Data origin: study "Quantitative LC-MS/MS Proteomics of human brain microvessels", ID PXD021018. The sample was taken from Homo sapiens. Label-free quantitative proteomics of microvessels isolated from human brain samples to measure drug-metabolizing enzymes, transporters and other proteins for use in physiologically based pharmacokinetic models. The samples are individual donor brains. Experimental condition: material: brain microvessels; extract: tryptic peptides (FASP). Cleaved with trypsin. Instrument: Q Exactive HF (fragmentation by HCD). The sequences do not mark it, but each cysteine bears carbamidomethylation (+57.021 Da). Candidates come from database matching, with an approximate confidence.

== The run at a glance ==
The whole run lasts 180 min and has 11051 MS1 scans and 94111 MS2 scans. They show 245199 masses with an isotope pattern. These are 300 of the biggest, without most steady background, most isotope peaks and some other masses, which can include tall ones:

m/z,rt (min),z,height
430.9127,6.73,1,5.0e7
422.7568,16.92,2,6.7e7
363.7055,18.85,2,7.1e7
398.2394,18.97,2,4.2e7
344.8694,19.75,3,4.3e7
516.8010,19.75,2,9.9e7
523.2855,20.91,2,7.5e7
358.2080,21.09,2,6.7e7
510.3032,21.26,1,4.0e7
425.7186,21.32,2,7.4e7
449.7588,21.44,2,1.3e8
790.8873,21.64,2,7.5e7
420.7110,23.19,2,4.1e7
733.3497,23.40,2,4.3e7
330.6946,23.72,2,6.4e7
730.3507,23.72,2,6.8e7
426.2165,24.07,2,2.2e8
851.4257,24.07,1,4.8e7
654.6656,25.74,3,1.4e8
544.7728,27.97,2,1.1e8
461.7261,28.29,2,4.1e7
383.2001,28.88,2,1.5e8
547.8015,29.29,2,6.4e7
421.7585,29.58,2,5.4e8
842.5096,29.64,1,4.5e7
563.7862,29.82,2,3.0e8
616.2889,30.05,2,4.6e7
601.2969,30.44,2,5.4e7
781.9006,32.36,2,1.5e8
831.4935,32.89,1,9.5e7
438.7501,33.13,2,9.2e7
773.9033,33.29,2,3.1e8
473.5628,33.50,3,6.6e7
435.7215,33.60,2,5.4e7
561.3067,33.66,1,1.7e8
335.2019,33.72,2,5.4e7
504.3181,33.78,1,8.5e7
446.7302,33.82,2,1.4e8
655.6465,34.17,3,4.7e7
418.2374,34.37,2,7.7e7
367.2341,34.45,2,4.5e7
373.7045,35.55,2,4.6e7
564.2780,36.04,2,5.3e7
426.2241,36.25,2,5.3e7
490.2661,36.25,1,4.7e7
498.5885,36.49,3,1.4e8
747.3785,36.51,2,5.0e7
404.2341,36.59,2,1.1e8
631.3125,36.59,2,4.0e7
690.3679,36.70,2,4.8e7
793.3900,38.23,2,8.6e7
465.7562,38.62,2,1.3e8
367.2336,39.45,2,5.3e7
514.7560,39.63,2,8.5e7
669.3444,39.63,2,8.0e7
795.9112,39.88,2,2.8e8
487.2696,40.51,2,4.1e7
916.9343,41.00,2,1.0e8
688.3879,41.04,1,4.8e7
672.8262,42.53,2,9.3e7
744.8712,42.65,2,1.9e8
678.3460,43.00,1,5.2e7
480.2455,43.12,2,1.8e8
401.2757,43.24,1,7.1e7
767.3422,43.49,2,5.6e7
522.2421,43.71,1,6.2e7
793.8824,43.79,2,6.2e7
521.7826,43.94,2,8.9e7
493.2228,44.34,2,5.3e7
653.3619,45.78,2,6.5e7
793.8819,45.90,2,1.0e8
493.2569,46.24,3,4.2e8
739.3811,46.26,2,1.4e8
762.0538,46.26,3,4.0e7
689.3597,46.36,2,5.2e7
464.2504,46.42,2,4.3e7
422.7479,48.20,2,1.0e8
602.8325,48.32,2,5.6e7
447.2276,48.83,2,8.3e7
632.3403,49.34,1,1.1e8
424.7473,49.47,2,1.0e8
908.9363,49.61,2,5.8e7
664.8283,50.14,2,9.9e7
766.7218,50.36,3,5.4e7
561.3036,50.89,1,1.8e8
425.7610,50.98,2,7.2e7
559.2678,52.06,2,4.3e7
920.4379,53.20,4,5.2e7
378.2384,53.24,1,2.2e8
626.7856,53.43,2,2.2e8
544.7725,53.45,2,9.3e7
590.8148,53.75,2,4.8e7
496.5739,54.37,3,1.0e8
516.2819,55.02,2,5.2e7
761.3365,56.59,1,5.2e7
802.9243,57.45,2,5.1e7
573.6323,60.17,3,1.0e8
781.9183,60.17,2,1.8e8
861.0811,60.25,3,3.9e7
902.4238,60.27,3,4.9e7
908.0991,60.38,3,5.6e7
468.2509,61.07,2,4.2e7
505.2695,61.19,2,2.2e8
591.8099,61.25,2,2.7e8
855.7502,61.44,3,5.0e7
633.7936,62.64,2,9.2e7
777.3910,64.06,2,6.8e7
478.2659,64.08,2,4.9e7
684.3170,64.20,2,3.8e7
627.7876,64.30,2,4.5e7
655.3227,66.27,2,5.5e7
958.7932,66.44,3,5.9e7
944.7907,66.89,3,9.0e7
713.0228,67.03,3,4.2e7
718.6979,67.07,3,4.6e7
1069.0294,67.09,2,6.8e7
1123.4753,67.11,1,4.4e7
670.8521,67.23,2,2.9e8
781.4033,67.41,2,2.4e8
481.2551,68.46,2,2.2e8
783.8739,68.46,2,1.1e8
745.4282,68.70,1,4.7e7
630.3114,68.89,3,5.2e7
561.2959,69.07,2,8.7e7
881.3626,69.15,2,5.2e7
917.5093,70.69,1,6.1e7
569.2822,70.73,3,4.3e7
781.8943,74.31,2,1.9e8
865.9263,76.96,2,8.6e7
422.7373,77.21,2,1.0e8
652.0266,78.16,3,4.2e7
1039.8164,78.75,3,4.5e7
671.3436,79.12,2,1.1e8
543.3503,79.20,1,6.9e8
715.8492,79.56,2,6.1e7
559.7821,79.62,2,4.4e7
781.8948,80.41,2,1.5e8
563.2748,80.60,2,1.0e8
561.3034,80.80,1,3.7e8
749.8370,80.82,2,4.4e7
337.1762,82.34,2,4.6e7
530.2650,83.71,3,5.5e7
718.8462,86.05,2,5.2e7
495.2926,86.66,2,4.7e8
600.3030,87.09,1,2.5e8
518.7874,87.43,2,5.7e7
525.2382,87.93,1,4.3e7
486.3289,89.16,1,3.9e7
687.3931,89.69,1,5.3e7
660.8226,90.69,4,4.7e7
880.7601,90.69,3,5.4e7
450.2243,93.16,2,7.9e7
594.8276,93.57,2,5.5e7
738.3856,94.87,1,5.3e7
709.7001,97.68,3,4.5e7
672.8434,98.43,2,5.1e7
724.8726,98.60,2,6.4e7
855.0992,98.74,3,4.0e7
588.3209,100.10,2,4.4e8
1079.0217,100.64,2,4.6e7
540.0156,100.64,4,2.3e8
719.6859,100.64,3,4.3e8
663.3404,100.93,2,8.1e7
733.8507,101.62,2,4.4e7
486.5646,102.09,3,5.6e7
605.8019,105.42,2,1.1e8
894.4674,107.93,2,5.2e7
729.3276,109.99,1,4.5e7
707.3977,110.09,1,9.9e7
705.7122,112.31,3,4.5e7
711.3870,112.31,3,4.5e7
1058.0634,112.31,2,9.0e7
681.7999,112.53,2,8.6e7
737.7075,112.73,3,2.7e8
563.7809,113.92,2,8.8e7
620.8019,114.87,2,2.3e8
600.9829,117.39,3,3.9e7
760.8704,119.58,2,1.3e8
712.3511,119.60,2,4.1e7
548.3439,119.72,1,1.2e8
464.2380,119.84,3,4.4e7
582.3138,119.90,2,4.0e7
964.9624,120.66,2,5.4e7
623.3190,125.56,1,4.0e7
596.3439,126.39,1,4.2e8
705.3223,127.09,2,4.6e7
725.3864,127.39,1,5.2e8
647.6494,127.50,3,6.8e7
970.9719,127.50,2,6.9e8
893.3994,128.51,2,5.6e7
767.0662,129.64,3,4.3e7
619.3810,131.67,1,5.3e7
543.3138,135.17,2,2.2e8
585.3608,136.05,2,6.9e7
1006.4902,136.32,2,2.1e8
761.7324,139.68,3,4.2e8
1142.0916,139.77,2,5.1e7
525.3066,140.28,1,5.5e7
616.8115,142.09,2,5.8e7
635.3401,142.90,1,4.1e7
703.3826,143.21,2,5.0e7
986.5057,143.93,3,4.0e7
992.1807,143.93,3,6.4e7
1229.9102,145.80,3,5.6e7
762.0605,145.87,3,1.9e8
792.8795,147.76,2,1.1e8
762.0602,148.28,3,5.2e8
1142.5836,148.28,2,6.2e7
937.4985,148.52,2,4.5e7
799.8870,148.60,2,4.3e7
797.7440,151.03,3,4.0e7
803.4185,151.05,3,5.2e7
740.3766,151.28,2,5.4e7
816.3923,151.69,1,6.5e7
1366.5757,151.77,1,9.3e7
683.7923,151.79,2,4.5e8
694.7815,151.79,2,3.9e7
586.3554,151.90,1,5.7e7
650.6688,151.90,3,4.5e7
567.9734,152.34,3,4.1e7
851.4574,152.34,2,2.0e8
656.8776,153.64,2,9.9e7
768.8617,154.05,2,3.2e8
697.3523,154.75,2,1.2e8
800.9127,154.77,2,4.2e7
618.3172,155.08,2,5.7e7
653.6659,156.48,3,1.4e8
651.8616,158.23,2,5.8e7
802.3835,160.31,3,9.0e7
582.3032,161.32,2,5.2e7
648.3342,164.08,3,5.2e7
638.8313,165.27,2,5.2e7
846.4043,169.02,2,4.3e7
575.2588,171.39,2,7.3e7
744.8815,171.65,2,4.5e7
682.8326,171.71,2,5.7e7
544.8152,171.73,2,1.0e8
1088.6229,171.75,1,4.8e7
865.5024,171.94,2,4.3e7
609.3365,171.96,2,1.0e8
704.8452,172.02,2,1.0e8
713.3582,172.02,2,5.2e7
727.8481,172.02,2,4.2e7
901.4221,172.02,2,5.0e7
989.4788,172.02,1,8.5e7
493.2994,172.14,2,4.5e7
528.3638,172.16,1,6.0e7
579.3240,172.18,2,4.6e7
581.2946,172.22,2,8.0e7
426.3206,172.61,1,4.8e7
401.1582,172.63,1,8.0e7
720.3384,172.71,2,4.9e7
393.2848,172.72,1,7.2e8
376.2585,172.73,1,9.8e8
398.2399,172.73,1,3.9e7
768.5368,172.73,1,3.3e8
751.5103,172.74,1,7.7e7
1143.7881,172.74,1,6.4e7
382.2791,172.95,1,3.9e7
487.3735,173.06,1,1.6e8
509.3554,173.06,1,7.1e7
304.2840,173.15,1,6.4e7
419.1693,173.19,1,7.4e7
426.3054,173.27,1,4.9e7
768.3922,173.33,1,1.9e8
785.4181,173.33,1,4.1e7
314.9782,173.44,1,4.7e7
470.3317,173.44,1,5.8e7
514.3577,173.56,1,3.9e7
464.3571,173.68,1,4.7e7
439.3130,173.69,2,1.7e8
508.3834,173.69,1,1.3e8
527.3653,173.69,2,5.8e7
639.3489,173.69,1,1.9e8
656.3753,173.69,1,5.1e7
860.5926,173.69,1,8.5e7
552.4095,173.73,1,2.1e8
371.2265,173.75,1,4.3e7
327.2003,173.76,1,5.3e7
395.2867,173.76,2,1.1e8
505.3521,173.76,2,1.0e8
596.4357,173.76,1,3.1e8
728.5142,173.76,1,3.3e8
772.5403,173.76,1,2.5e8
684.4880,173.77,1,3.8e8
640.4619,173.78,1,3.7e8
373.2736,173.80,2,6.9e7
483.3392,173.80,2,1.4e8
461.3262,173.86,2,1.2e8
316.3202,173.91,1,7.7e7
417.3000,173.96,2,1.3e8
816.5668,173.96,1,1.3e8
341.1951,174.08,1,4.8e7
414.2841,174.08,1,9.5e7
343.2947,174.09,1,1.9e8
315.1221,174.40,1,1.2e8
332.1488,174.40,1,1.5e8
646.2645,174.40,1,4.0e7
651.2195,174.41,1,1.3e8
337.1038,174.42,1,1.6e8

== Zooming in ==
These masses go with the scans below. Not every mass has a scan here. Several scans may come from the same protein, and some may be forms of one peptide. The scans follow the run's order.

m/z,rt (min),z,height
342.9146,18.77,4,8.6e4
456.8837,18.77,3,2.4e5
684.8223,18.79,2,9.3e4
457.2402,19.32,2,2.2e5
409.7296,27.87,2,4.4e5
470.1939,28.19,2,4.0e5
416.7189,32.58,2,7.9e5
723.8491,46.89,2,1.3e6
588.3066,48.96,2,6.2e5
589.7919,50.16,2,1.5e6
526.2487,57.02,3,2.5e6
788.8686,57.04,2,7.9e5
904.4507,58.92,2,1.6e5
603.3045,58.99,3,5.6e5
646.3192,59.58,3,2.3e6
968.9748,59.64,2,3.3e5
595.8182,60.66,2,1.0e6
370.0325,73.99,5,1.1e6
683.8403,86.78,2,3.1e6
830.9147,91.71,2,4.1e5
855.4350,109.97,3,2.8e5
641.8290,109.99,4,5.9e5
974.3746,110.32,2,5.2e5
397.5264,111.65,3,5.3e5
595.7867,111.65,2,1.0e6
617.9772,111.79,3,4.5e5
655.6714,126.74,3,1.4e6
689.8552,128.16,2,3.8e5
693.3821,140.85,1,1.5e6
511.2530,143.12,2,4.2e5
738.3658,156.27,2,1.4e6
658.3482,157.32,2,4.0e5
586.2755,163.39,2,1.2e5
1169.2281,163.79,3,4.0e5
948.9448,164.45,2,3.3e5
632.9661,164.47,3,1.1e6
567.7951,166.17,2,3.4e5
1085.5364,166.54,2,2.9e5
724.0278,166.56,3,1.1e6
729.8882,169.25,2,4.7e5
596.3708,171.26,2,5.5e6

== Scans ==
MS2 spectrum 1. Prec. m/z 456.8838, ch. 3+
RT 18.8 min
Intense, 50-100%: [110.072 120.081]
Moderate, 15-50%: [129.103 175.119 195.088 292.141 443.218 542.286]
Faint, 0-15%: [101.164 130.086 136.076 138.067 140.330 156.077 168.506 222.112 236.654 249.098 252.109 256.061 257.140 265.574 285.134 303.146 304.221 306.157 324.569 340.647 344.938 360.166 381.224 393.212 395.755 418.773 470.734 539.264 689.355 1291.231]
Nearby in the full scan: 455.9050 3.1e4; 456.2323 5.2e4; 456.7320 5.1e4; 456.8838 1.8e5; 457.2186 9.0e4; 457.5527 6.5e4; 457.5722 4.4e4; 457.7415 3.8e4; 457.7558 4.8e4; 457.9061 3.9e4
Sequence: SGFHGGHFVHMR (confident)
Ions assigned: 175.119: y1, 306.157: y2, 443.218: y3, 222.112: y3++, 542.286: y4, 689.355: y5, 470.734: y8++, 539.264: y9++, 340.647: b7++, 195.088: internal HG, 252.109: internal HGG, 257.140: internal FH-CO, 285.134: internal FH, 110.072: imm. H, 120.081: imm. F

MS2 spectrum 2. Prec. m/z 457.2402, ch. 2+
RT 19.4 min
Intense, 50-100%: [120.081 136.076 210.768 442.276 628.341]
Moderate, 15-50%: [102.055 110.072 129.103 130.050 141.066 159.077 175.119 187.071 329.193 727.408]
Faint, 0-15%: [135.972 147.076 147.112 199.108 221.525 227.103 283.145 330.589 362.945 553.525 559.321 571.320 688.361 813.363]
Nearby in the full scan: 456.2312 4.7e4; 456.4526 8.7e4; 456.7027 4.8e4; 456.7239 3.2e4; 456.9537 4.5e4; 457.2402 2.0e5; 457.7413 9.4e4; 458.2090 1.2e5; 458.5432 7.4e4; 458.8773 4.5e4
Sequence: GEVGQ[Deamidated]IGPR (confident)
Ions assigned: 175.119: y1, 329.193: y3, 442.276: y4, 571.320: y5, 628.341: y6, 727.408: y7, 187.071: b2, 159.077: a2, 102.055: imm. E

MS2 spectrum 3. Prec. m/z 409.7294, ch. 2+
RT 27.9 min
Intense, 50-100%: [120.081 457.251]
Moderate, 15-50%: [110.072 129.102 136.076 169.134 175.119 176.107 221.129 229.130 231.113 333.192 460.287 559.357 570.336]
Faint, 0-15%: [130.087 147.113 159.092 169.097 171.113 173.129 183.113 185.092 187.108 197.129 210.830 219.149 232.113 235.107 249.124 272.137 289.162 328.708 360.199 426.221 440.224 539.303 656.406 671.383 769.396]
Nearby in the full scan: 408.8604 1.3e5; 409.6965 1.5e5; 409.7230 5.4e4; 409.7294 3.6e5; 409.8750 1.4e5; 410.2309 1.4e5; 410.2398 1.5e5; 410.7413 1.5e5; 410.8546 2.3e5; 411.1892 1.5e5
Sequence: FTIPANR (confident)
Ions assigned: 175.119: y1, 289.162: y2, 360.199: y3, 457.251: y4, 229.130: y4++, 570.336: y5, 671.383: y6, 249.124: b2, 272.137: y2-NH3, 440.224: y4-NH3, 231.113: b2-H2O, 221.129: a2, 169.097: internal PA, 120.081: imm. F

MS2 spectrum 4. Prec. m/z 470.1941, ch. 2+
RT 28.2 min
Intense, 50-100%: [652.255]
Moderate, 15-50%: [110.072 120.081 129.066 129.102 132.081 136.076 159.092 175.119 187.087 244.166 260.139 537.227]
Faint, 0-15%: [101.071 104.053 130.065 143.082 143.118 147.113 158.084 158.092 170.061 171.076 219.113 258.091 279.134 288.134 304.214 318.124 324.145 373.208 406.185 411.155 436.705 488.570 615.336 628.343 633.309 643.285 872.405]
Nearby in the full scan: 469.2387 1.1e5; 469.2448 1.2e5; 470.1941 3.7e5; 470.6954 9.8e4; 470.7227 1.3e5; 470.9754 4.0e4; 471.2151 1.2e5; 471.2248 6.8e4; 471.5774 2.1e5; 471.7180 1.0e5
Sequence: TWDMACR (fairly confident)
Ions assigned: 175.119: y1, 406.185: y3, 537.227: y4, 652.255: y5, 288.134: b2, 158.092: y1-NH3, 318.124: y2-NH3, 411.155: y6-NH3++, 260.139: a2, 104.053: imm. M, 159.092: imm. W

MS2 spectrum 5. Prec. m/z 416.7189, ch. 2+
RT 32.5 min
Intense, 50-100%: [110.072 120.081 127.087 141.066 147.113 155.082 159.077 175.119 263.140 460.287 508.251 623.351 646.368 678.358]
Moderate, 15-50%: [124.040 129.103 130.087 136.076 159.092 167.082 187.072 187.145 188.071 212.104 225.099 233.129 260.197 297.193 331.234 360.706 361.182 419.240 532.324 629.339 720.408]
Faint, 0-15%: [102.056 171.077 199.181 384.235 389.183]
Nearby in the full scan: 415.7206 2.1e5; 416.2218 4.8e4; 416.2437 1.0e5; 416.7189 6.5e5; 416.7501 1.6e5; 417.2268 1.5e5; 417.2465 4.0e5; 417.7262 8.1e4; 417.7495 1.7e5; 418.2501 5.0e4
Sequence: GPGLFGER (fairly confident)
Ions assigned: 175.119: y1, 361.182: y3, 508.251: y4, 678.358: y6, 155.082: b2, 212.104: b3, 127.087: a2, 102.056: imm. E, 120.081: imm. F

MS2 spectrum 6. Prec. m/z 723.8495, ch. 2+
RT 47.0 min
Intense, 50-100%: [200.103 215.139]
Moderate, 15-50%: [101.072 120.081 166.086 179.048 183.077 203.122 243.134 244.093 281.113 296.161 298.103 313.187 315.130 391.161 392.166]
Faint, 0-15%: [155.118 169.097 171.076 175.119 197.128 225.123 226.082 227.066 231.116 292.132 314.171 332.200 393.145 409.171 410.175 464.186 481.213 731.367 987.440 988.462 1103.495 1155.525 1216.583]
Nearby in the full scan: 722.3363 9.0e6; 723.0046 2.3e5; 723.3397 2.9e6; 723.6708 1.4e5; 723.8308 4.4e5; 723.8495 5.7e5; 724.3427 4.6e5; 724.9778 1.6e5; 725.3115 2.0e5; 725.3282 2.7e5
Sequence: VMLDEQGEQLER (fairly confident)
Ions assigned: 175.119: y1, 731.367: y6, 988.462: y8, 1103.495: y9, 1216.583: y10, 231.116: b2, 203.122: a2, 101.072: imm. Q

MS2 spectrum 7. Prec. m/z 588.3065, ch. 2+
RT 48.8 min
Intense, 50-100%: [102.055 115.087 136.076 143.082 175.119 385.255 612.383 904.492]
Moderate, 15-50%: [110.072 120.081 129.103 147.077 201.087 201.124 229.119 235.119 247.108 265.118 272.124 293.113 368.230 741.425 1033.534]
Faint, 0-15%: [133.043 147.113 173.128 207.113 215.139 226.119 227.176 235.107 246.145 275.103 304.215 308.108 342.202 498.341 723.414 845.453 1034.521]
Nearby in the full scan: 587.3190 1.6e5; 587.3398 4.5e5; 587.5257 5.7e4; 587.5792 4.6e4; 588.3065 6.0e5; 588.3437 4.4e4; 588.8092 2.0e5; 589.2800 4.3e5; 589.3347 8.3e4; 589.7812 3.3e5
Sequence: AAEYENIPIR (confident)
Ions assigned: 175.119: y1, 385.255: y3, 498.341: y4, 612.383: y5, 741.425: y6, 904.492: y7, 1033.534: y8, 143.082: b2, 272.124: b3, 368.230: y3-NH3, 723.414: y6-H2O, 115.087: a2, 201.087: internal AE, 265.118: internal EY-CO, 275.103: internal EY-H2O, 293.113: internal EY, 102.055: imm. E, 136.076: imm. Y

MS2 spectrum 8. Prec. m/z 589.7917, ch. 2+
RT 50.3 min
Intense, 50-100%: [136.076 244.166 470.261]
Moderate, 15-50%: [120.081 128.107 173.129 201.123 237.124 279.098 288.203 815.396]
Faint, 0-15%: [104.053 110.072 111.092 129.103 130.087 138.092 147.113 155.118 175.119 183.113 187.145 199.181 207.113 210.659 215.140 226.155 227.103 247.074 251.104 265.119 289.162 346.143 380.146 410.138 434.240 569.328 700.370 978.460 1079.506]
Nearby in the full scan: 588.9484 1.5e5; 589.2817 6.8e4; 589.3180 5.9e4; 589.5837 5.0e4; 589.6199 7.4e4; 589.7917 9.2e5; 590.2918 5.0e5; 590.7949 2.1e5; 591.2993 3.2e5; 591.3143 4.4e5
Sequence: VTYDMVPEPK (confident)
Ions assigned: 147.113: y1, 244.166: y2, 470.261: y4, 569.328: y5, 700.370: y6, 815.396: y7, 978.460: y8, 1079.506: y9, 201.123: b2, 129.103: y1-H2O, 130.087: y1-NH3, 226.155: y2-H2O, 183.113: b2-H2O, 173.129: a2, 227.103: internal PE, 237.124: internal TY-CO, 247.074: internal DM, 251.104: internal YD-CO, 265.119: internal TY, 279.098: internal YD, 346.143: internal DMV, 380.146: internal TYD, 410.138: internal YDM, 104.053: imm. M, 136.076: imm. Y

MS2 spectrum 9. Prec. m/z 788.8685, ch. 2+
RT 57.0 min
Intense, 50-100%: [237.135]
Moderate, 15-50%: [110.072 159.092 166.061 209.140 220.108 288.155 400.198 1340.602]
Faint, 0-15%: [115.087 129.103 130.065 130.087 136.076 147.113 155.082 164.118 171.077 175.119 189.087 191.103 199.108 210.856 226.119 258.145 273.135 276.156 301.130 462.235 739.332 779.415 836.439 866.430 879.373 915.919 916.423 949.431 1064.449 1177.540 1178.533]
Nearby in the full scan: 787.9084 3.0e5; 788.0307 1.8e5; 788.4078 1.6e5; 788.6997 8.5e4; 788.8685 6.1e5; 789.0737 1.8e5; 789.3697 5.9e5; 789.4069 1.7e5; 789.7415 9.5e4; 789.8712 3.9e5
Sequence: VHYLDETEQWEK (confident)
Ions assigned: 147.113: y1, 276.156: y2, 462.235: y3, 949.431: y7, 1064.449: y8, 1177.540: y9, 1340.602: y10, 739.332: y11++, 237.135: b2, 400.198: b3, 129.103: y1-H2O, 130.087: y1-NH3, 258.145: y2-H2O, 209.140: a2, 273.135: internal HY-CO, 301.130: internal HY, 110.072: imm. H, 136.076: imm. Y, 159.092: imm. W, 1178.533: y9 isotope

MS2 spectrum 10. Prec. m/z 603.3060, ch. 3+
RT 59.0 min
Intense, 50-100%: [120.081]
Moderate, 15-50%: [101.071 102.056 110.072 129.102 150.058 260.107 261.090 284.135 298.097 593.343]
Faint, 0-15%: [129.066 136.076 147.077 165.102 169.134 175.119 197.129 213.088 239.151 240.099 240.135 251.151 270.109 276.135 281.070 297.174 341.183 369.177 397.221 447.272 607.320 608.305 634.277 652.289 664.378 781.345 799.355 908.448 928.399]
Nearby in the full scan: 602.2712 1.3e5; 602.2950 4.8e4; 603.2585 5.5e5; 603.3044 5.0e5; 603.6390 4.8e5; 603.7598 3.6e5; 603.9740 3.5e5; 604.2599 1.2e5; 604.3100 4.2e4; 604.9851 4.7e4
Sequence: QKPDGVFQEDAPVIHQ (fairly confident)
Ions assigned: 147.077: y1, 284.135: y2, 397.221: y3, 593.343: y5, 297.174: y5++, 664.378: y6, 908.448: y8, 129.066: y1-H2O, 239.151: b2-H2O, 240.135: b2-NH3, 120.081: b2-H2O++, 607.320: b6-H2O, 608.305: b6-NH3, 101.071: a1, 169.134: internal PV-CO, 197.129: internal PV, 213.088: internal PD, 251.151: internal IH, 270.109: internal PDG, 276.135: internal FQ, 341.183: internal KPD, 369.177: internal PDGV, 447.272: internal PVIH, 102.056: imm. E, 110.072: imm. H

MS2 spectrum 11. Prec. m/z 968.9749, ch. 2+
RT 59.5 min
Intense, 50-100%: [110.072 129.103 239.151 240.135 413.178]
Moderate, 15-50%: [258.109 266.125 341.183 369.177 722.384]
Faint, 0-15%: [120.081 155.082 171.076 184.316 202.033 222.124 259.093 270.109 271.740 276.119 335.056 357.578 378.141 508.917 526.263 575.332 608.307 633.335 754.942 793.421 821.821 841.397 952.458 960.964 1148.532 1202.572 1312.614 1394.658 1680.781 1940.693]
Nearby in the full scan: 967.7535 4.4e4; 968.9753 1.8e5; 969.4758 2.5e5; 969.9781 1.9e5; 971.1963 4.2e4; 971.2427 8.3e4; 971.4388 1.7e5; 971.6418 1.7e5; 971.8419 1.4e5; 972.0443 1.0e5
Compared with scan 10, this peptide measures about 129.04 Da heavier. Shifted by that mass: scan 10's y1 to 276.119 (y2 here), y2 to 413.178 (y3 here), y5 to 722.384 (y6 here), y6 to 793.421 (y7 here).
Sequence: QKPDGVFQEDAPVIHQE (fairly confident)
Ions assigned: 276.119: y2, 413.178: y3, 722.384: y6, 793.421: y7, 1680.781: y15, 526.263: b5, 1312.614: b12, 258.109: y2-H2O, 259.093: y2-NH3, 1148.532: y10-NH3, 239.151: b2-H2O, 240.135: b2-NH3, 608.307: b6-NH3, 1394.658: b13-NH3, 266.125: internal HQ, 270.109: internal PDG, 341.183: internal KPD, 369.177: internal PDGV, 575.332: internal PVIHQ, 110.072: imm. H, 120.081: imm. F

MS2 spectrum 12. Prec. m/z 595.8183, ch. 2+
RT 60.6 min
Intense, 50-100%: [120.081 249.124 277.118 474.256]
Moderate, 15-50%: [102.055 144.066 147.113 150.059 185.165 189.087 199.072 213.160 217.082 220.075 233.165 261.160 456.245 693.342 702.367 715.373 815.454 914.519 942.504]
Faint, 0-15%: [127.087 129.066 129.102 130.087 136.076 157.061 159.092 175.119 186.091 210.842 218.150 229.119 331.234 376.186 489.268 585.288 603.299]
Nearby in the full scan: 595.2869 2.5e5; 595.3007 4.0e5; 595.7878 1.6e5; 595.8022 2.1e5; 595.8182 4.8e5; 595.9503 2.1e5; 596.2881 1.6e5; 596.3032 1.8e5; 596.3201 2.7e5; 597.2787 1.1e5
Sequence: FEVIVEPTEK (confident)
Ions assigned: 147.113: y1, 474.256: y4, 603.299: y5, 702.367: y6, 815.454: y7, 914.519: y8, 277.118: b2, 376.186: b3, 489.268: b4, 129.102: y1-H2O, 130.087: y1-NH3, 456.245: y4-H2O, 585.288: y5-H2O, 249.124: a2, 185.165: internal VI-CO, 213.160: internal VI, 229.119: internal EV, 102.055: imm. E, 120.081: imm. F

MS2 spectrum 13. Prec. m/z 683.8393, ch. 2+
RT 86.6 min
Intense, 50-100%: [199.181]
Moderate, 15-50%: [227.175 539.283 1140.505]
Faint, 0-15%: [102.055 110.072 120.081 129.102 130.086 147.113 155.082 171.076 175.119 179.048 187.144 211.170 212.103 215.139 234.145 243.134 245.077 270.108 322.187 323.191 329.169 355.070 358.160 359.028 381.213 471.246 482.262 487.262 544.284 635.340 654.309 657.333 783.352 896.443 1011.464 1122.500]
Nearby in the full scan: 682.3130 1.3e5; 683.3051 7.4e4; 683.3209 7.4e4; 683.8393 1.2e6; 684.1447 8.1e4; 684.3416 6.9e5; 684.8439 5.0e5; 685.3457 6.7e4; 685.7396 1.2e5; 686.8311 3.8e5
Sequence: LIEDIEDGTFSK (confident)
Ions assigned: 147.113: y1, 234.145: y2, 381.213: y3, 482.262: y4, 539.283: y5, 654.309: y6, 783.352: y7, 896.443: y8, 1011.464: y9, 1140.505: y10, 227.175: b2, 471.246: b4, 129.102: y1-H2O, 130.086: y1-NH3, 1122.500: y10-H2O, 199.181: a2, 215.139: internal IE-CO, 243.134: internal IE, 245.077: internal ED, 358.160: internal IED, 102.055: imm. E, 120.081: imm. F

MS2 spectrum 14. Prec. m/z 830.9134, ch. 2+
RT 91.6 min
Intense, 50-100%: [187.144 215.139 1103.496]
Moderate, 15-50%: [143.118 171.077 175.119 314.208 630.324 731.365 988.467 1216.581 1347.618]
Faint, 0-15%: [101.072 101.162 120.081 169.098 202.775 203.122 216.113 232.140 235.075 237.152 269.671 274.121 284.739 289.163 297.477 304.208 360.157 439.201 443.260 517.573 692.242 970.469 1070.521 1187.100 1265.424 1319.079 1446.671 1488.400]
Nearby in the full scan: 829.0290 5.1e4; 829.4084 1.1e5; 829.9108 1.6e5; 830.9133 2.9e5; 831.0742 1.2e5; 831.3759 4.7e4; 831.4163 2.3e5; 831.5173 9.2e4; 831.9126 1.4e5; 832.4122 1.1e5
Compared with scan 6, the neutral mass is about 214.13 Da heavier. Shared peaks include that scan's y1, y6, y8, y9 and y10.
Sequence: TLVMLDEQGEQLER (confident)
Ions assigned: 175.119: y1, 731.365: y6, 988.467: y8, 1103.496: y9, 1216.581: y10, 1347.618: y11, 215.139: b2, 314.208: b3, 187.144: a2, 360.157: internal MLD, 101.072: imm. Q

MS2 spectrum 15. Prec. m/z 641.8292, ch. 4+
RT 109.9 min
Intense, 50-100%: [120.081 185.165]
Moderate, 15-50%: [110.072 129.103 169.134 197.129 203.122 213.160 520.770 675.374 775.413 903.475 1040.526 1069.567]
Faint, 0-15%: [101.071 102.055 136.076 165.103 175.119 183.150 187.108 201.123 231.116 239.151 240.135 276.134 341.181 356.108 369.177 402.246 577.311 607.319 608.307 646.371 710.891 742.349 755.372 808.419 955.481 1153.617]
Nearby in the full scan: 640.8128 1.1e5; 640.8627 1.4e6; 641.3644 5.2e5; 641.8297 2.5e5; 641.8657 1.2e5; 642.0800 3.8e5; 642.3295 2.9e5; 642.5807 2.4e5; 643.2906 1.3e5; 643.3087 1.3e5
Compared with scan 10, this peptide measures about 756.39 Da heavier. Moved by the same mass, divided by the ion's charge: scan 10's y1 to 903.475 (y8 here), y2 to 1040.526 (y9 here), y3 to 1153.617 (y10 here), y5++ to 675.374 (y12++ here).
Sequence: QKPDGVFQEDAPVIHQEMIGGLR (fairly confident)
Ions assigned: 175.119: y1, 402.246: y4, 646.371: y6, 775.413: y7, 903.475: y8, 1040.526: y9, 520.770: y9++, 1153.617: y10, 577.311: y10++, 675.374: y12++, 710.891: y13++, 239.151: b2-H2O, 240.135: b2-NH3, 120.081: b2-H2O++, 607.319: b6-H2O, 608.307: b6-NH3, 755.372: b7-NH3, 101.071: a1, 169.134: internal PV-CO, 185.165: internal VI-CO, 197.129: internal PV, 213.160: internal VI, 276.134: internal FQ, 341.181: internal KPD, 369.177: internal PDGV, 102.055: imm. E, 110.072: imm. H

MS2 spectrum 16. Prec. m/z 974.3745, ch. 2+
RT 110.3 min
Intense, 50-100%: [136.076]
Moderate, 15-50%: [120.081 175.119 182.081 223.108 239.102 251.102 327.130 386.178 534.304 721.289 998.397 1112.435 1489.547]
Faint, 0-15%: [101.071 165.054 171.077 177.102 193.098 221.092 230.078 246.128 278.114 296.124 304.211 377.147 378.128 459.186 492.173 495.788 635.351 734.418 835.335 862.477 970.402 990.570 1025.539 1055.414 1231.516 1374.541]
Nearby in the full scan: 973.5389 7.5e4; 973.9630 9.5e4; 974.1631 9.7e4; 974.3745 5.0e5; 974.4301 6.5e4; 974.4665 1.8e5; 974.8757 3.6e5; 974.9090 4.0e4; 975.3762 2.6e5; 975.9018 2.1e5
Sequence: RGGDGYDGGYGGFDDYGGY (confident)
Ions assigned: 182.081: y1, 239.102: y2, 296.124: y3, 459.186: y4, 386.178: b4, 721.289: b7, 835.335: b9, 998.397: b10, 1055.414: b11, 1112.435: b12, 1374.541: b14, 1489.547: b15, 221.092: y2-H2O, 278.114: y3-H2O, 970.402: a10, 230.078: internal GGD, 377.147: internal GGFD, 378.128: internal FDD, 120.081: imm. F, 136.076: imm. Y

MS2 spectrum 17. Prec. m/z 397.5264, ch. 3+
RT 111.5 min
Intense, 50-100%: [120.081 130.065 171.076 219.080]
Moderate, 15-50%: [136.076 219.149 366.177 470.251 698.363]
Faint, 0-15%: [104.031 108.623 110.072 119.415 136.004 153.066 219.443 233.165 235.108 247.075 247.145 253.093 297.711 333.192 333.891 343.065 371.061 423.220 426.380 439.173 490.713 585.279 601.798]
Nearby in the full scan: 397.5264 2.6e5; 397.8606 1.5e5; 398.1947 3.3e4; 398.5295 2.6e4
Sequence: DMVFLDHWK (confident)
Ions assigned: 333.192: y2, 470.251: y3, 585.279: y4, 698.363: y5, 423.220: y6++, 247.075: b2, 219.080: a2, 219.149: internal VF-CO, 247.145: internal VF, 253.093: internal DH, 366.177: internal LDH, 439.173: internal DHW, 110.072: imm. H, 120.081: imm. F

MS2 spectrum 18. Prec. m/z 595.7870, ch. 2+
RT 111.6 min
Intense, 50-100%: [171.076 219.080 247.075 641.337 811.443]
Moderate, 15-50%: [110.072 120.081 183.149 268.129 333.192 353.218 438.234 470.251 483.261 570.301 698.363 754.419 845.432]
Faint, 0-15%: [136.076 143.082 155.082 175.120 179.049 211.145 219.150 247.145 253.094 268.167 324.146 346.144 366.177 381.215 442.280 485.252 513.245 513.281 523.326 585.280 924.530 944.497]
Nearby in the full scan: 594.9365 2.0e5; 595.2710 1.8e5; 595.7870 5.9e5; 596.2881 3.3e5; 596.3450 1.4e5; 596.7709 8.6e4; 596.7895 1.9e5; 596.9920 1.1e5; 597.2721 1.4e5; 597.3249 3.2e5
The same neutral mass as scan 17, in a different charge state and at about the same time. Shared peaks include that scan's b2, y2, y3, y4 and y5.
Sequence: DMVFLDHWK (confident)
Ions assigned: 333.192: y2, 470.251: y3, 585.280: y4, 698.363: y5, 845.432: y6, 944.497: y7, 247.075: b2, 346.144: b3, 219.080: a2, 366.177: internal LDH, 513.245: internal FLDH, 110.072: imm. H, 120.081: imm. F

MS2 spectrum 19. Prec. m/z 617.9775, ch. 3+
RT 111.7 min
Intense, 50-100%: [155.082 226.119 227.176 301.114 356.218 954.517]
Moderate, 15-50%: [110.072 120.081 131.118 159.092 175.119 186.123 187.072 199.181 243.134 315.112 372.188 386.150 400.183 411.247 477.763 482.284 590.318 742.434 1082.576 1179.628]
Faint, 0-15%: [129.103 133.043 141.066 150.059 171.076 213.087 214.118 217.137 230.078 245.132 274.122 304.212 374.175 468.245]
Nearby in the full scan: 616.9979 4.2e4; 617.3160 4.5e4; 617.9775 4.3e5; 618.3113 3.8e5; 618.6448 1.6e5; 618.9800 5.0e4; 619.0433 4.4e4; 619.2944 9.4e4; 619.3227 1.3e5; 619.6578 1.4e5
Sequence: ADNVICPGAPDFLAHVR (confident)
Ions assigned: 175.119: y1, 411.247: y3, 482.284: y4, 742.434: y6, 954.517: y8, 477.763: y8++, 1082.576: y10, 1179.628: y11, 590.318: y11++, 187.072: b2, 301.114: b3, 400.183: b4, 372.188: a4, 155.082: internal PG, 186.123: internal NV-CO, 213.087: internal PD, 214.118: internal NV, 226.119: internal PGA, 230.078: internal DN, 274.122: internal IC, 315.112: internal CPG, 386.150: internal CPGA, 110.072: imm. H, 120.081: imm. F, 133.043: imm. C(cam)

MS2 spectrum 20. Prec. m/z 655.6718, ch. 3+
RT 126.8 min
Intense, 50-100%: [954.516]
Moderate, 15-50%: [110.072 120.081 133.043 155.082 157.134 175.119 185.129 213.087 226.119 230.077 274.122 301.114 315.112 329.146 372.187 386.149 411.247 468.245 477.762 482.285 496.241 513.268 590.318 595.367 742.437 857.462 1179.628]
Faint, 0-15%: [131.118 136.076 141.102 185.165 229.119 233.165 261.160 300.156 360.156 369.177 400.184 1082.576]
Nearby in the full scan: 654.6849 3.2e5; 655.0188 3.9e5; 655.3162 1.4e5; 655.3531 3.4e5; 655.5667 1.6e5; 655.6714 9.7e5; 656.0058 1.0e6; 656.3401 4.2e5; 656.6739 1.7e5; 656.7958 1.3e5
Against scan 19, this peptide measures about 113.08 Da heavier. Recurring here: scan 19's y3, y4, y6, y8, y8++, y10, y11 and y11++. Shifted by that mass: that scan's b2 to 300.156 (b3 here), b4 to 513.268 (b5 here).
Sequence: LADNVICPGAPDFLAHVR (confident)
Ions assigned: 175.119: y1, 411.247: y3, 482.285: y4, 595.367: y5, 742.437: y6, 857.462: y7, 954.516: y8, 477.762: y8++, 1082.576: y10, 1179.628: y11, 590.318: y11++, 185.129: b2, 300.156: b3, 513.268: b5, 496.241: b5-NH3, 157.134: a2, 155.082: internal PG, 213.087: internal PD, 226.119: internal PGA, 230.077: internal DN, 233.165: internal FL-CO, 261.160: internal FL, 274.122: internal IC, 301.114: internal ADN, 315.112: internal CPG, 329.146: internal DNV, 360.156: internal PDF, 386.149: internal CPGA, 400.184: internal ADNV, 110.072: imm. H, 120.081: imm. F, 133.043: imm. C(cam)

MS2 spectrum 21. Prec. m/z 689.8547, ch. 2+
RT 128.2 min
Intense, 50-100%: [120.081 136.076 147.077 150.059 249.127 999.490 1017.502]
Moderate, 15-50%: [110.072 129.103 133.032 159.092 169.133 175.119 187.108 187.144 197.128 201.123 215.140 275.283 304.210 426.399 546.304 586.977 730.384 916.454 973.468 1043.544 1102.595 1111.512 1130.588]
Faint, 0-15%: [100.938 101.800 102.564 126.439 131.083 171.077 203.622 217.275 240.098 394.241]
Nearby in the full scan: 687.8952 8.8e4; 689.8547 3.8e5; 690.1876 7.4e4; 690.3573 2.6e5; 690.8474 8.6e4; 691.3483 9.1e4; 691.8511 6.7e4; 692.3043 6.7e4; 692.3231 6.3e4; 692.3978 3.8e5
Sequence: RLEFPSGETIVM (confident)
Ions assigned: 150.059: y1, 249.127: y2, 546.304: b4, 730.384: b6, 916.454: b8, 1017.502: b9, 1130.588: b10, 999.490: b9-H2O, 1102.595: a10, 187.144: internal TI-CO, 197.128: internal TI-H2O, 215.140: internal TI, 120.081: imm. F

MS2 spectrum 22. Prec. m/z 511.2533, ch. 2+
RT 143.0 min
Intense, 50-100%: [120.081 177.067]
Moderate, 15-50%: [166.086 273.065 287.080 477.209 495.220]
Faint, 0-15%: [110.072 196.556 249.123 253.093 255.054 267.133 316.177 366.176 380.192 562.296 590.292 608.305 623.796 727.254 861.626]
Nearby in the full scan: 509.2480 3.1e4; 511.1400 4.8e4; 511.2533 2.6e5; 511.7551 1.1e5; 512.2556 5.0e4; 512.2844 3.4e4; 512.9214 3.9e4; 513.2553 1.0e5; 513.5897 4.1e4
Sequence: ELHDIFTF (confident)
Ions assigned: 166.086: y1, 267.133: y2, 380.192: b3, 495.220: b4, 608.305: b5, 249.123: y2-H2O, 477.209: b4-H2O, 590.292: b5-H2O, 253.093: internal HD, 366.176: internal LHD, 110.072: imm. H, 120.081: imm. F

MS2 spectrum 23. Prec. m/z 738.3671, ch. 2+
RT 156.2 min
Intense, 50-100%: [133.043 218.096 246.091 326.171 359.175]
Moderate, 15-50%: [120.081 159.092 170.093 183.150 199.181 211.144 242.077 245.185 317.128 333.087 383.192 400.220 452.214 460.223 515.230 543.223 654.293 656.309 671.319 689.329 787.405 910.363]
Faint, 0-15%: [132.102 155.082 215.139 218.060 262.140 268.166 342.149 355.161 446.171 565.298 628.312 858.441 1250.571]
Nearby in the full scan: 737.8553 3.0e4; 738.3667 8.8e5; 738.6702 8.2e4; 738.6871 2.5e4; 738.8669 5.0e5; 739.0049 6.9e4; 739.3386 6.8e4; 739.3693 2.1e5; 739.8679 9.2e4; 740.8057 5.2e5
Sequence: NMITGTAPLDGCIL (confident)
Ions assigned: 132.102: y1, 245.185: y2, 787.405: y7, 858.441: y8, 246.091: b2, 359.175: b3, 460.223: b4, 689.329: b7, 342.149: b3-NH3, 671.319: b7-H2O, 218.096: a2, 326.171: internal PLD, 333.087: internal DGC, 383.192: internal PLDG, 446.171: internal LDGC, 543.223: internal PLDGC, 656.309: internal PLDGCI, 133.043: imm. C(cam)

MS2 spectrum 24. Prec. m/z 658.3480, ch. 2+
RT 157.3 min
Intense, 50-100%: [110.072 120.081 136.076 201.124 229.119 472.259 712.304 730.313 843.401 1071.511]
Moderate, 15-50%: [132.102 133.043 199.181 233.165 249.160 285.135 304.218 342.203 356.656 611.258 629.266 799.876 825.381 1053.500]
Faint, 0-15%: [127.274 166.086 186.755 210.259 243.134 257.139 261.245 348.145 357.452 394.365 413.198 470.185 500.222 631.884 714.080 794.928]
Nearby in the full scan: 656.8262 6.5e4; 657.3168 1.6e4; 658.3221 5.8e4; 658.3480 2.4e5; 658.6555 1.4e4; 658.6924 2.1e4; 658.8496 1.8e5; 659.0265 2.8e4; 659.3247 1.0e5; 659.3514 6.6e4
Sequence: HFTNETLLDIL (confident)
Ions assigned: 132.102: y1, 285.135: b2, 500.222: b4, 629.266: b5, 730.313: b6, 843.401: b7, 1071.511: b9, 342.203: y3-H2O, 611.258: b5-H2O, 712.304: b6-H2O, 356.656: b6-H2O++, 825.381: b7-H2O, 413.198: b7-H2O++, 1053.500: b9-H2O, 257.139: a2, 201.124: internal LD-CO, 229.119: internal LD, 110.072: imm. H, 120.081: imm. F

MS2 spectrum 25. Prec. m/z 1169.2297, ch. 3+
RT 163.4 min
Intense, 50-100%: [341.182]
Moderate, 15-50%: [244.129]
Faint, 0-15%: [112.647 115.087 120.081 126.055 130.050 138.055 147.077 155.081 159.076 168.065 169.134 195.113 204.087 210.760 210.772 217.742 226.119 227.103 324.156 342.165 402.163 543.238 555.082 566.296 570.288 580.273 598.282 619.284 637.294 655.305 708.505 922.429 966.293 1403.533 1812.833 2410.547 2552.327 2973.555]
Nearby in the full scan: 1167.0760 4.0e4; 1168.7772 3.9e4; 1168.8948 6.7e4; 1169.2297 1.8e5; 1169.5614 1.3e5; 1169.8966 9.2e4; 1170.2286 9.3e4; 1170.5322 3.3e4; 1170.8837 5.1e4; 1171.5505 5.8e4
Sequence: unknown

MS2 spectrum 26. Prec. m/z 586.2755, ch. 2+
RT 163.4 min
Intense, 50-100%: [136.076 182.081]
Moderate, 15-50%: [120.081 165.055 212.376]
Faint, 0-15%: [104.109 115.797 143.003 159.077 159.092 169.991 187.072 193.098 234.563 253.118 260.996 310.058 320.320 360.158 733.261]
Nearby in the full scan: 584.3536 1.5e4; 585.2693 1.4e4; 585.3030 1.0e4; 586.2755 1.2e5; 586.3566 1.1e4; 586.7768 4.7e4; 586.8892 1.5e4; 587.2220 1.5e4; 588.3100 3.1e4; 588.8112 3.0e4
Sequence: DAVNWLGYAY (leaning)
Ions assigned: 182.081: y1, 253.118: y2, 187.072: b2, 159.077: a2, 136.076: imm. Y, 159.092: imm. W

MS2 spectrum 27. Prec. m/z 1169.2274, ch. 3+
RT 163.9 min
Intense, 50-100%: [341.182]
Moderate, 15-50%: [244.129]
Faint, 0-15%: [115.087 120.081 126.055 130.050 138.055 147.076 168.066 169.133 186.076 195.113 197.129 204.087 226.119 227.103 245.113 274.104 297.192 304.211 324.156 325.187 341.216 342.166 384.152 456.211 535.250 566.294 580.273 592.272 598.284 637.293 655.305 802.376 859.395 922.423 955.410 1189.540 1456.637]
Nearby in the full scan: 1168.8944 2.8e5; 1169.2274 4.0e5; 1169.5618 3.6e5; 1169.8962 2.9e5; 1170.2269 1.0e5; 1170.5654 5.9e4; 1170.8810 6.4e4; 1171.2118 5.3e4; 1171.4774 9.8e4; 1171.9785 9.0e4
Sequence: not identified

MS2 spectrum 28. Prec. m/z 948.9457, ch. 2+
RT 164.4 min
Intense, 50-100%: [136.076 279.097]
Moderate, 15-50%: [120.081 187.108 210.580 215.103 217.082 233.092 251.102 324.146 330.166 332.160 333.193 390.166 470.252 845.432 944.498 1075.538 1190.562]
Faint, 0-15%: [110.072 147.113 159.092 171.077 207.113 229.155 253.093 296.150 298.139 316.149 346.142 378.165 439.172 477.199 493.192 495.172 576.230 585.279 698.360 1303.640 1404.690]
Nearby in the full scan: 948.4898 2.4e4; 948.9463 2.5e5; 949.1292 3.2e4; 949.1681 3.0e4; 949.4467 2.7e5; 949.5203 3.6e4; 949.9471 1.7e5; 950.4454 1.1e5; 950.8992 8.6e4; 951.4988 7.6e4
Relative to scan 18, the neutral mass is about 706.32 Da heavier. The peaks in common include scan 18's y2, y3, y4, y5, y6 and y7.
Sequence: YDVDTLDMVFLDHWK (confident)
Ions assigned: 147.113: y1, 333.193: y2, 470.252: y3, 585.279: y4, 698.360: y5, 845.432: y6, 944.498: y7, 1075.538: y8, 1190.562: y9, 1303.640: y10, 1404.690: y11, 279.097: b2, 378.165: b3, 493.192: b4, 576.230: b5-H2O, 251.102: a2, 187.108: internal DV-CO, 215.103: internal DV, 217.082: internal DT, 253.093: internal DH, 296.150: internal HW-CO, 298.139: internal VDT-H2O, 316.149: internal VDT, 324.146: internal HW, 330.166: internal DTL, 346.142: internal DMV, 439.172: internal DHW, 110.072: imm. H, 120.081: imm. F, 136.076: imm. Y, 159.092: imm. W

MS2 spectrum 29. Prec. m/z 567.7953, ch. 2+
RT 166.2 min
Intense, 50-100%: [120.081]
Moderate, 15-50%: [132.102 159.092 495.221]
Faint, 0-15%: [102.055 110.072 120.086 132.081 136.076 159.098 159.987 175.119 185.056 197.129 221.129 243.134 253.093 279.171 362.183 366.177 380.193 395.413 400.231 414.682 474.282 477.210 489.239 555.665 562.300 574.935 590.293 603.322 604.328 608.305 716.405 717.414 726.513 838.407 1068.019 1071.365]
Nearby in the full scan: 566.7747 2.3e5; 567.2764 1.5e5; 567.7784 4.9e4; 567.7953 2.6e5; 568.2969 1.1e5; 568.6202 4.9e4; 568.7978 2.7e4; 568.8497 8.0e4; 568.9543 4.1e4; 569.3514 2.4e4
Compared with scan 22, the neutral mass is about 113.08 Da heavier. Recurring here: that scan's b3, b4 and b5. Moved by the same mass: that scan's y1 to 279.171 (y2 here).
Sequence: ELHDIFTFL (confident)
Ions assigned: 132.102: y1, 279.171: y2, 243.134: b2, 380.193: b3, 495.221: b4, 608.305: b5, 362.183: b3-H2O, 477.210: b4-H2O, 590.293: b5-H2O, 838.407: b7-H2O, 102.055: a1, 253.093: internal HD, 366.177: internal LHD, 110.072: imm. H, 120.081: imm. F

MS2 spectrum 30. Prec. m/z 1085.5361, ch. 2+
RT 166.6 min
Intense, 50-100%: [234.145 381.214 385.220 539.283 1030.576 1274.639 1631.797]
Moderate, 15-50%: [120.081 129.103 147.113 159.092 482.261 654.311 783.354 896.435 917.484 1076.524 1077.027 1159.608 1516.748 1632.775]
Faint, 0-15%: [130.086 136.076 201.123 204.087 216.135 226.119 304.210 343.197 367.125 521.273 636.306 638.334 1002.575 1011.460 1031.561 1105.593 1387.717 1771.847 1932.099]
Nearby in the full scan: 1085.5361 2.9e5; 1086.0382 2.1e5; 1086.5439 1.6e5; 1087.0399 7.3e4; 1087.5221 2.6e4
Relative to scan 13, the neutral mass is about 803.39 Da heavier. Recurring here: that scan's y2, y3, y4, y5, y6, y7, y8 and y9. Shifted by that mass: scan 13's b2 to 1030.576 (b9 here), b4 to 1274.639 (b11 here).
Sequence: RLDFTGNLIEDIEDGTFSK (confident)
Ions assigned: 147.113: y1, 234.145: y2, 381.214: y3, 482.261: y4, 539.283: y5, 654.311: y6, 783.354: y7, 896.435: y8, 1011.460: y9, 385.220: b3, 917.484: b8, 1030.576: b9, 1159.608: b10, 1274.639: b11, 1387.717: b12, 1631.797: b14, 129.103: y1-H2O, 130.086: y1-NH3, 216.135: y2-H2O, 521.273: y5-H2O, 1771.847: b16-H2O, 1002.575: a9, 1076.524: prec-H2O++, 1077.027: prec-NH3++, 120.081: imm. F

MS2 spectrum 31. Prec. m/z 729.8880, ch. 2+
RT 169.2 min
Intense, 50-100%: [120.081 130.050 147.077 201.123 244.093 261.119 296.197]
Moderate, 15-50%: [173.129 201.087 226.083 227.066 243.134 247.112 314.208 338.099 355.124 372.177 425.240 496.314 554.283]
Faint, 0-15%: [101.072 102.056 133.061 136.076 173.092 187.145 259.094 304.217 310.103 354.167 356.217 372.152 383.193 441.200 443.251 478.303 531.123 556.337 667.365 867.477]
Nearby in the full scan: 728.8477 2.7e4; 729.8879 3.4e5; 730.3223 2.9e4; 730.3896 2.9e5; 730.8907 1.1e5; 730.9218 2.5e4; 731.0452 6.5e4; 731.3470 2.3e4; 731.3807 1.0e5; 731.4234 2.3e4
Sequence: LSLLEELSLAENQ (fairly confident)
Ions assigned: 147.077: y1, 261.119: y2, 201.123: b2, 314.208: b3, 556.337: b5, 130.050: y1-NH3, 244.093: y2-NH3, 372.152: y3-H2O, 296.197: b3-H2O, 667.365: b6-H2O, 867.477: b8-H2O, 173.129: a2, 173.092: internal AE-CO, 201.087: internal AE, 243.134: internal LE, 259.094: internal EE, 354.167: internal LEE-H2O, 356.217: internal LLE, 372.177: internal LEE, 443.251: internal SLLE, 101.072: imm. Q, 102.056: imm. E

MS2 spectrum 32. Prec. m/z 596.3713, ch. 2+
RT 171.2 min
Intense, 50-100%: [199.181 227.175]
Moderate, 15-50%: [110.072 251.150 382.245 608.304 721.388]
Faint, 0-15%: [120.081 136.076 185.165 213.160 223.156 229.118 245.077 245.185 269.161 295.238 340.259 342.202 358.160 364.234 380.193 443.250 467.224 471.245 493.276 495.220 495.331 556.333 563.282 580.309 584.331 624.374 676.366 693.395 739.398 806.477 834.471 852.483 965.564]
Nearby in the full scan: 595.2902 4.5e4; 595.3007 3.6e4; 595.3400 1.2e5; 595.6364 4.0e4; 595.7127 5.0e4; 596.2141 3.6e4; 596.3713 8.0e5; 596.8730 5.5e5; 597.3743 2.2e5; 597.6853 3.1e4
Sequence: LIILDEIHLL (confident)
Ions assigned: 245.185: y2, 382.245: y3, 495.331: y4, 624.374: y5, 739.398: y6, 852.483: y7, 965.564: y8, 227.175: b2, 340.259: b3, 364.234: y3-H2O, 721.388: y6-H2O, 834.471: y7-H2O, 199.181: a2, 223.156: internal IH-CO, 229.118: internal LD, 245.077: internal DE, 251.150: internal IH, 342.202: internal ILD, 358.160: internal LDE, 380.193: internal EIH, 471.245: internal ILDE, 493.276: internal EIHL, 495.220: internal DEIH, 110.072: imm. H

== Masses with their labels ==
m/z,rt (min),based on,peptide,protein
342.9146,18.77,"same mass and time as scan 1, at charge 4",SGFHGGHFVHMR,HNRNPH3
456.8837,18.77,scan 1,SGFHGGHFVHMR,HNRNPH3
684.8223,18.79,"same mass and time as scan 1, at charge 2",SGFHGGHFVHMR,HNRNPH3
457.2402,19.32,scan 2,GEVGQ[Deamidated]IGPR,COL11A1
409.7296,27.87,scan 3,FTIPANR,C3
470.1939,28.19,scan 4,TWDMACR,TUFM
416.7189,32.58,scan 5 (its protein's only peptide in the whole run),GPGLFGER,EMILIN3 (rests on one peptide)
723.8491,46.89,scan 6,VMLDEQGEQLER,SNAP25
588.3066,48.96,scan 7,AAEYENIPIR,SNRNP200
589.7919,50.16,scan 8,VTYDMVPEPK,COX5A
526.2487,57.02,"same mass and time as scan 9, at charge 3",VHYLDETEQWEK,C3
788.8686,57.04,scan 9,VHYLDETEQWEK,C3
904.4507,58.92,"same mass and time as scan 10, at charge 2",QKPDGVFQEDAPVIHQ,C3
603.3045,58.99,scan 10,QKPDGVFQEDAPVIHQ,C3
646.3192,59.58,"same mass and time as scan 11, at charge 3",QKPDGVFQEDAPVIHQE,C3
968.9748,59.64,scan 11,QKPDGVFQEDAPVIHQE,C3
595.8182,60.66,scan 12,FEVIVEPTEK,C3
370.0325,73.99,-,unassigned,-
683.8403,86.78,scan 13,LIEDIEDGTFSK,OGN
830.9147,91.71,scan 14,TLVMLDEQGEQLER,SNAP25
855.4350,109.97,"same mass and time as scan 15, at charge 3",QKPDGVFQEDAPVIHQEMIGGLR,C3
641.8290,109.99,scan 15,QKPDGVFQEDAPVIHQEMIGGLR,C3
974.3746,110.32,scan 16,RGGDGYDGGYGGFDDYGGY,HNRNPH3
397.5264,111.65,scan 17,DMVFLDHWK,COMT
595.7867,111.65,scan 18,DMVFLDHWK,COMT
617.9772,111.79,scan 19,ADNVICPGAPDFLAHVR,COMT
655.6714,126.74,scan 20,LADNVICPGAPDFLAHVR,COMT
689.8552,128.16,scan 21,RLEFPSGETIVM,SEC23IP
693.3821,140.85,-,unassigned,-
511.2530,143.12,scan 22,ELHDIFTF,STX4
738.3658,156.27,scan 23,NMITGTAPLDGCIL,TUFM
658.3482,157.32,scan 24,HFTNETLLDIL,SEC23IP
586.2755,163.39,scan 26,DAVNWLGYAY (uncertain),"SNRNP200, if the peptide is right"
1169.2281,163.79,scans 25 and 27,unassigned,-
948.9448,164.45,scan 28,YDVDTLDMVFLDHWK,COMT
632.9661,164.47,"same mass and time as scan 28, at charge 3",YDVDTLDMVFLDHWK,COMT
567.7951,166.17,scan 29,ELHDIFTFL,STX4
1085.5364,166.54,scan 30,RLDFTGNLIEDIEDGTFSK,OGN
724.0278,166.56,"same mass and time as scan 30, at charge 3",RLDFTGNLIEDIEDGTFSK,OGN
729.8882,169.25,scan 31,LSLLEELSLAENQ,OGN
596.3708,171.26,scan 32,LIILDEIHLL,SNRNP200 (or a close relative)

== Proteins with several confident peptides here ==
- Scans 1 and 16: 2 peptides of Heterogeneous nuclear ribonucleoprotein H3 (HNRNPH3, P31942). These scans cover residues 138-156 and 189-200 of its 346 residues.
- Scans 3, 9, 10, 11, 12 and 15: 6 peptides of Complement C3 (C3, P01024). These scans cover residues 88-94, 232-241, 1025-1036 and 1112-1134 of its 1663 residues.
- Scans 4 and 23: 2 peptides of Elongation factor Tu, mitochondrial (TUFM, P49411). These scans cover residues 139-152 and 385-391 of its 455 residues.
- Scans 6 and 14: 2 peptides of Synaptosomal-associated protein 25 (SNAP25, P60880). These scans cover residues 46-59 of its 206 residues.
- Scans 7 and 32: 2 peptides of U5 small nuclear ribonucleoprotein 200 kDa helicase (SNRNP200, O75643). These scans cover residues 611-620 and 1852-1861 of its 2136 residues. 1 of the peptides could also come from a close relative. Scan 26 may belong here too.
- Scans 13, 30 and 31: 3 peptides of Mimecan (OGN, P20774). These scans cover residues 147-178 of its 298 residues.
- Scans 17, 18, 19, 20 and 28: 4 peptides of Catechol O-methyltransferase (COMT, P21964). These scans cover residues 180-194 and 217-234 of its 271 residues.
- Scans 21 and 24: 2 peptides of SEC23-interacting protein (SEC23IP, Q9Y6Y8). These scans cover residues 382-393 and 530-540 of its 1000 residues.
- Scans 22 and 29: 2 peptides of Syntaxin-4 (STX4, Q12846). These scans cover residues 219-227 of its 297 residues.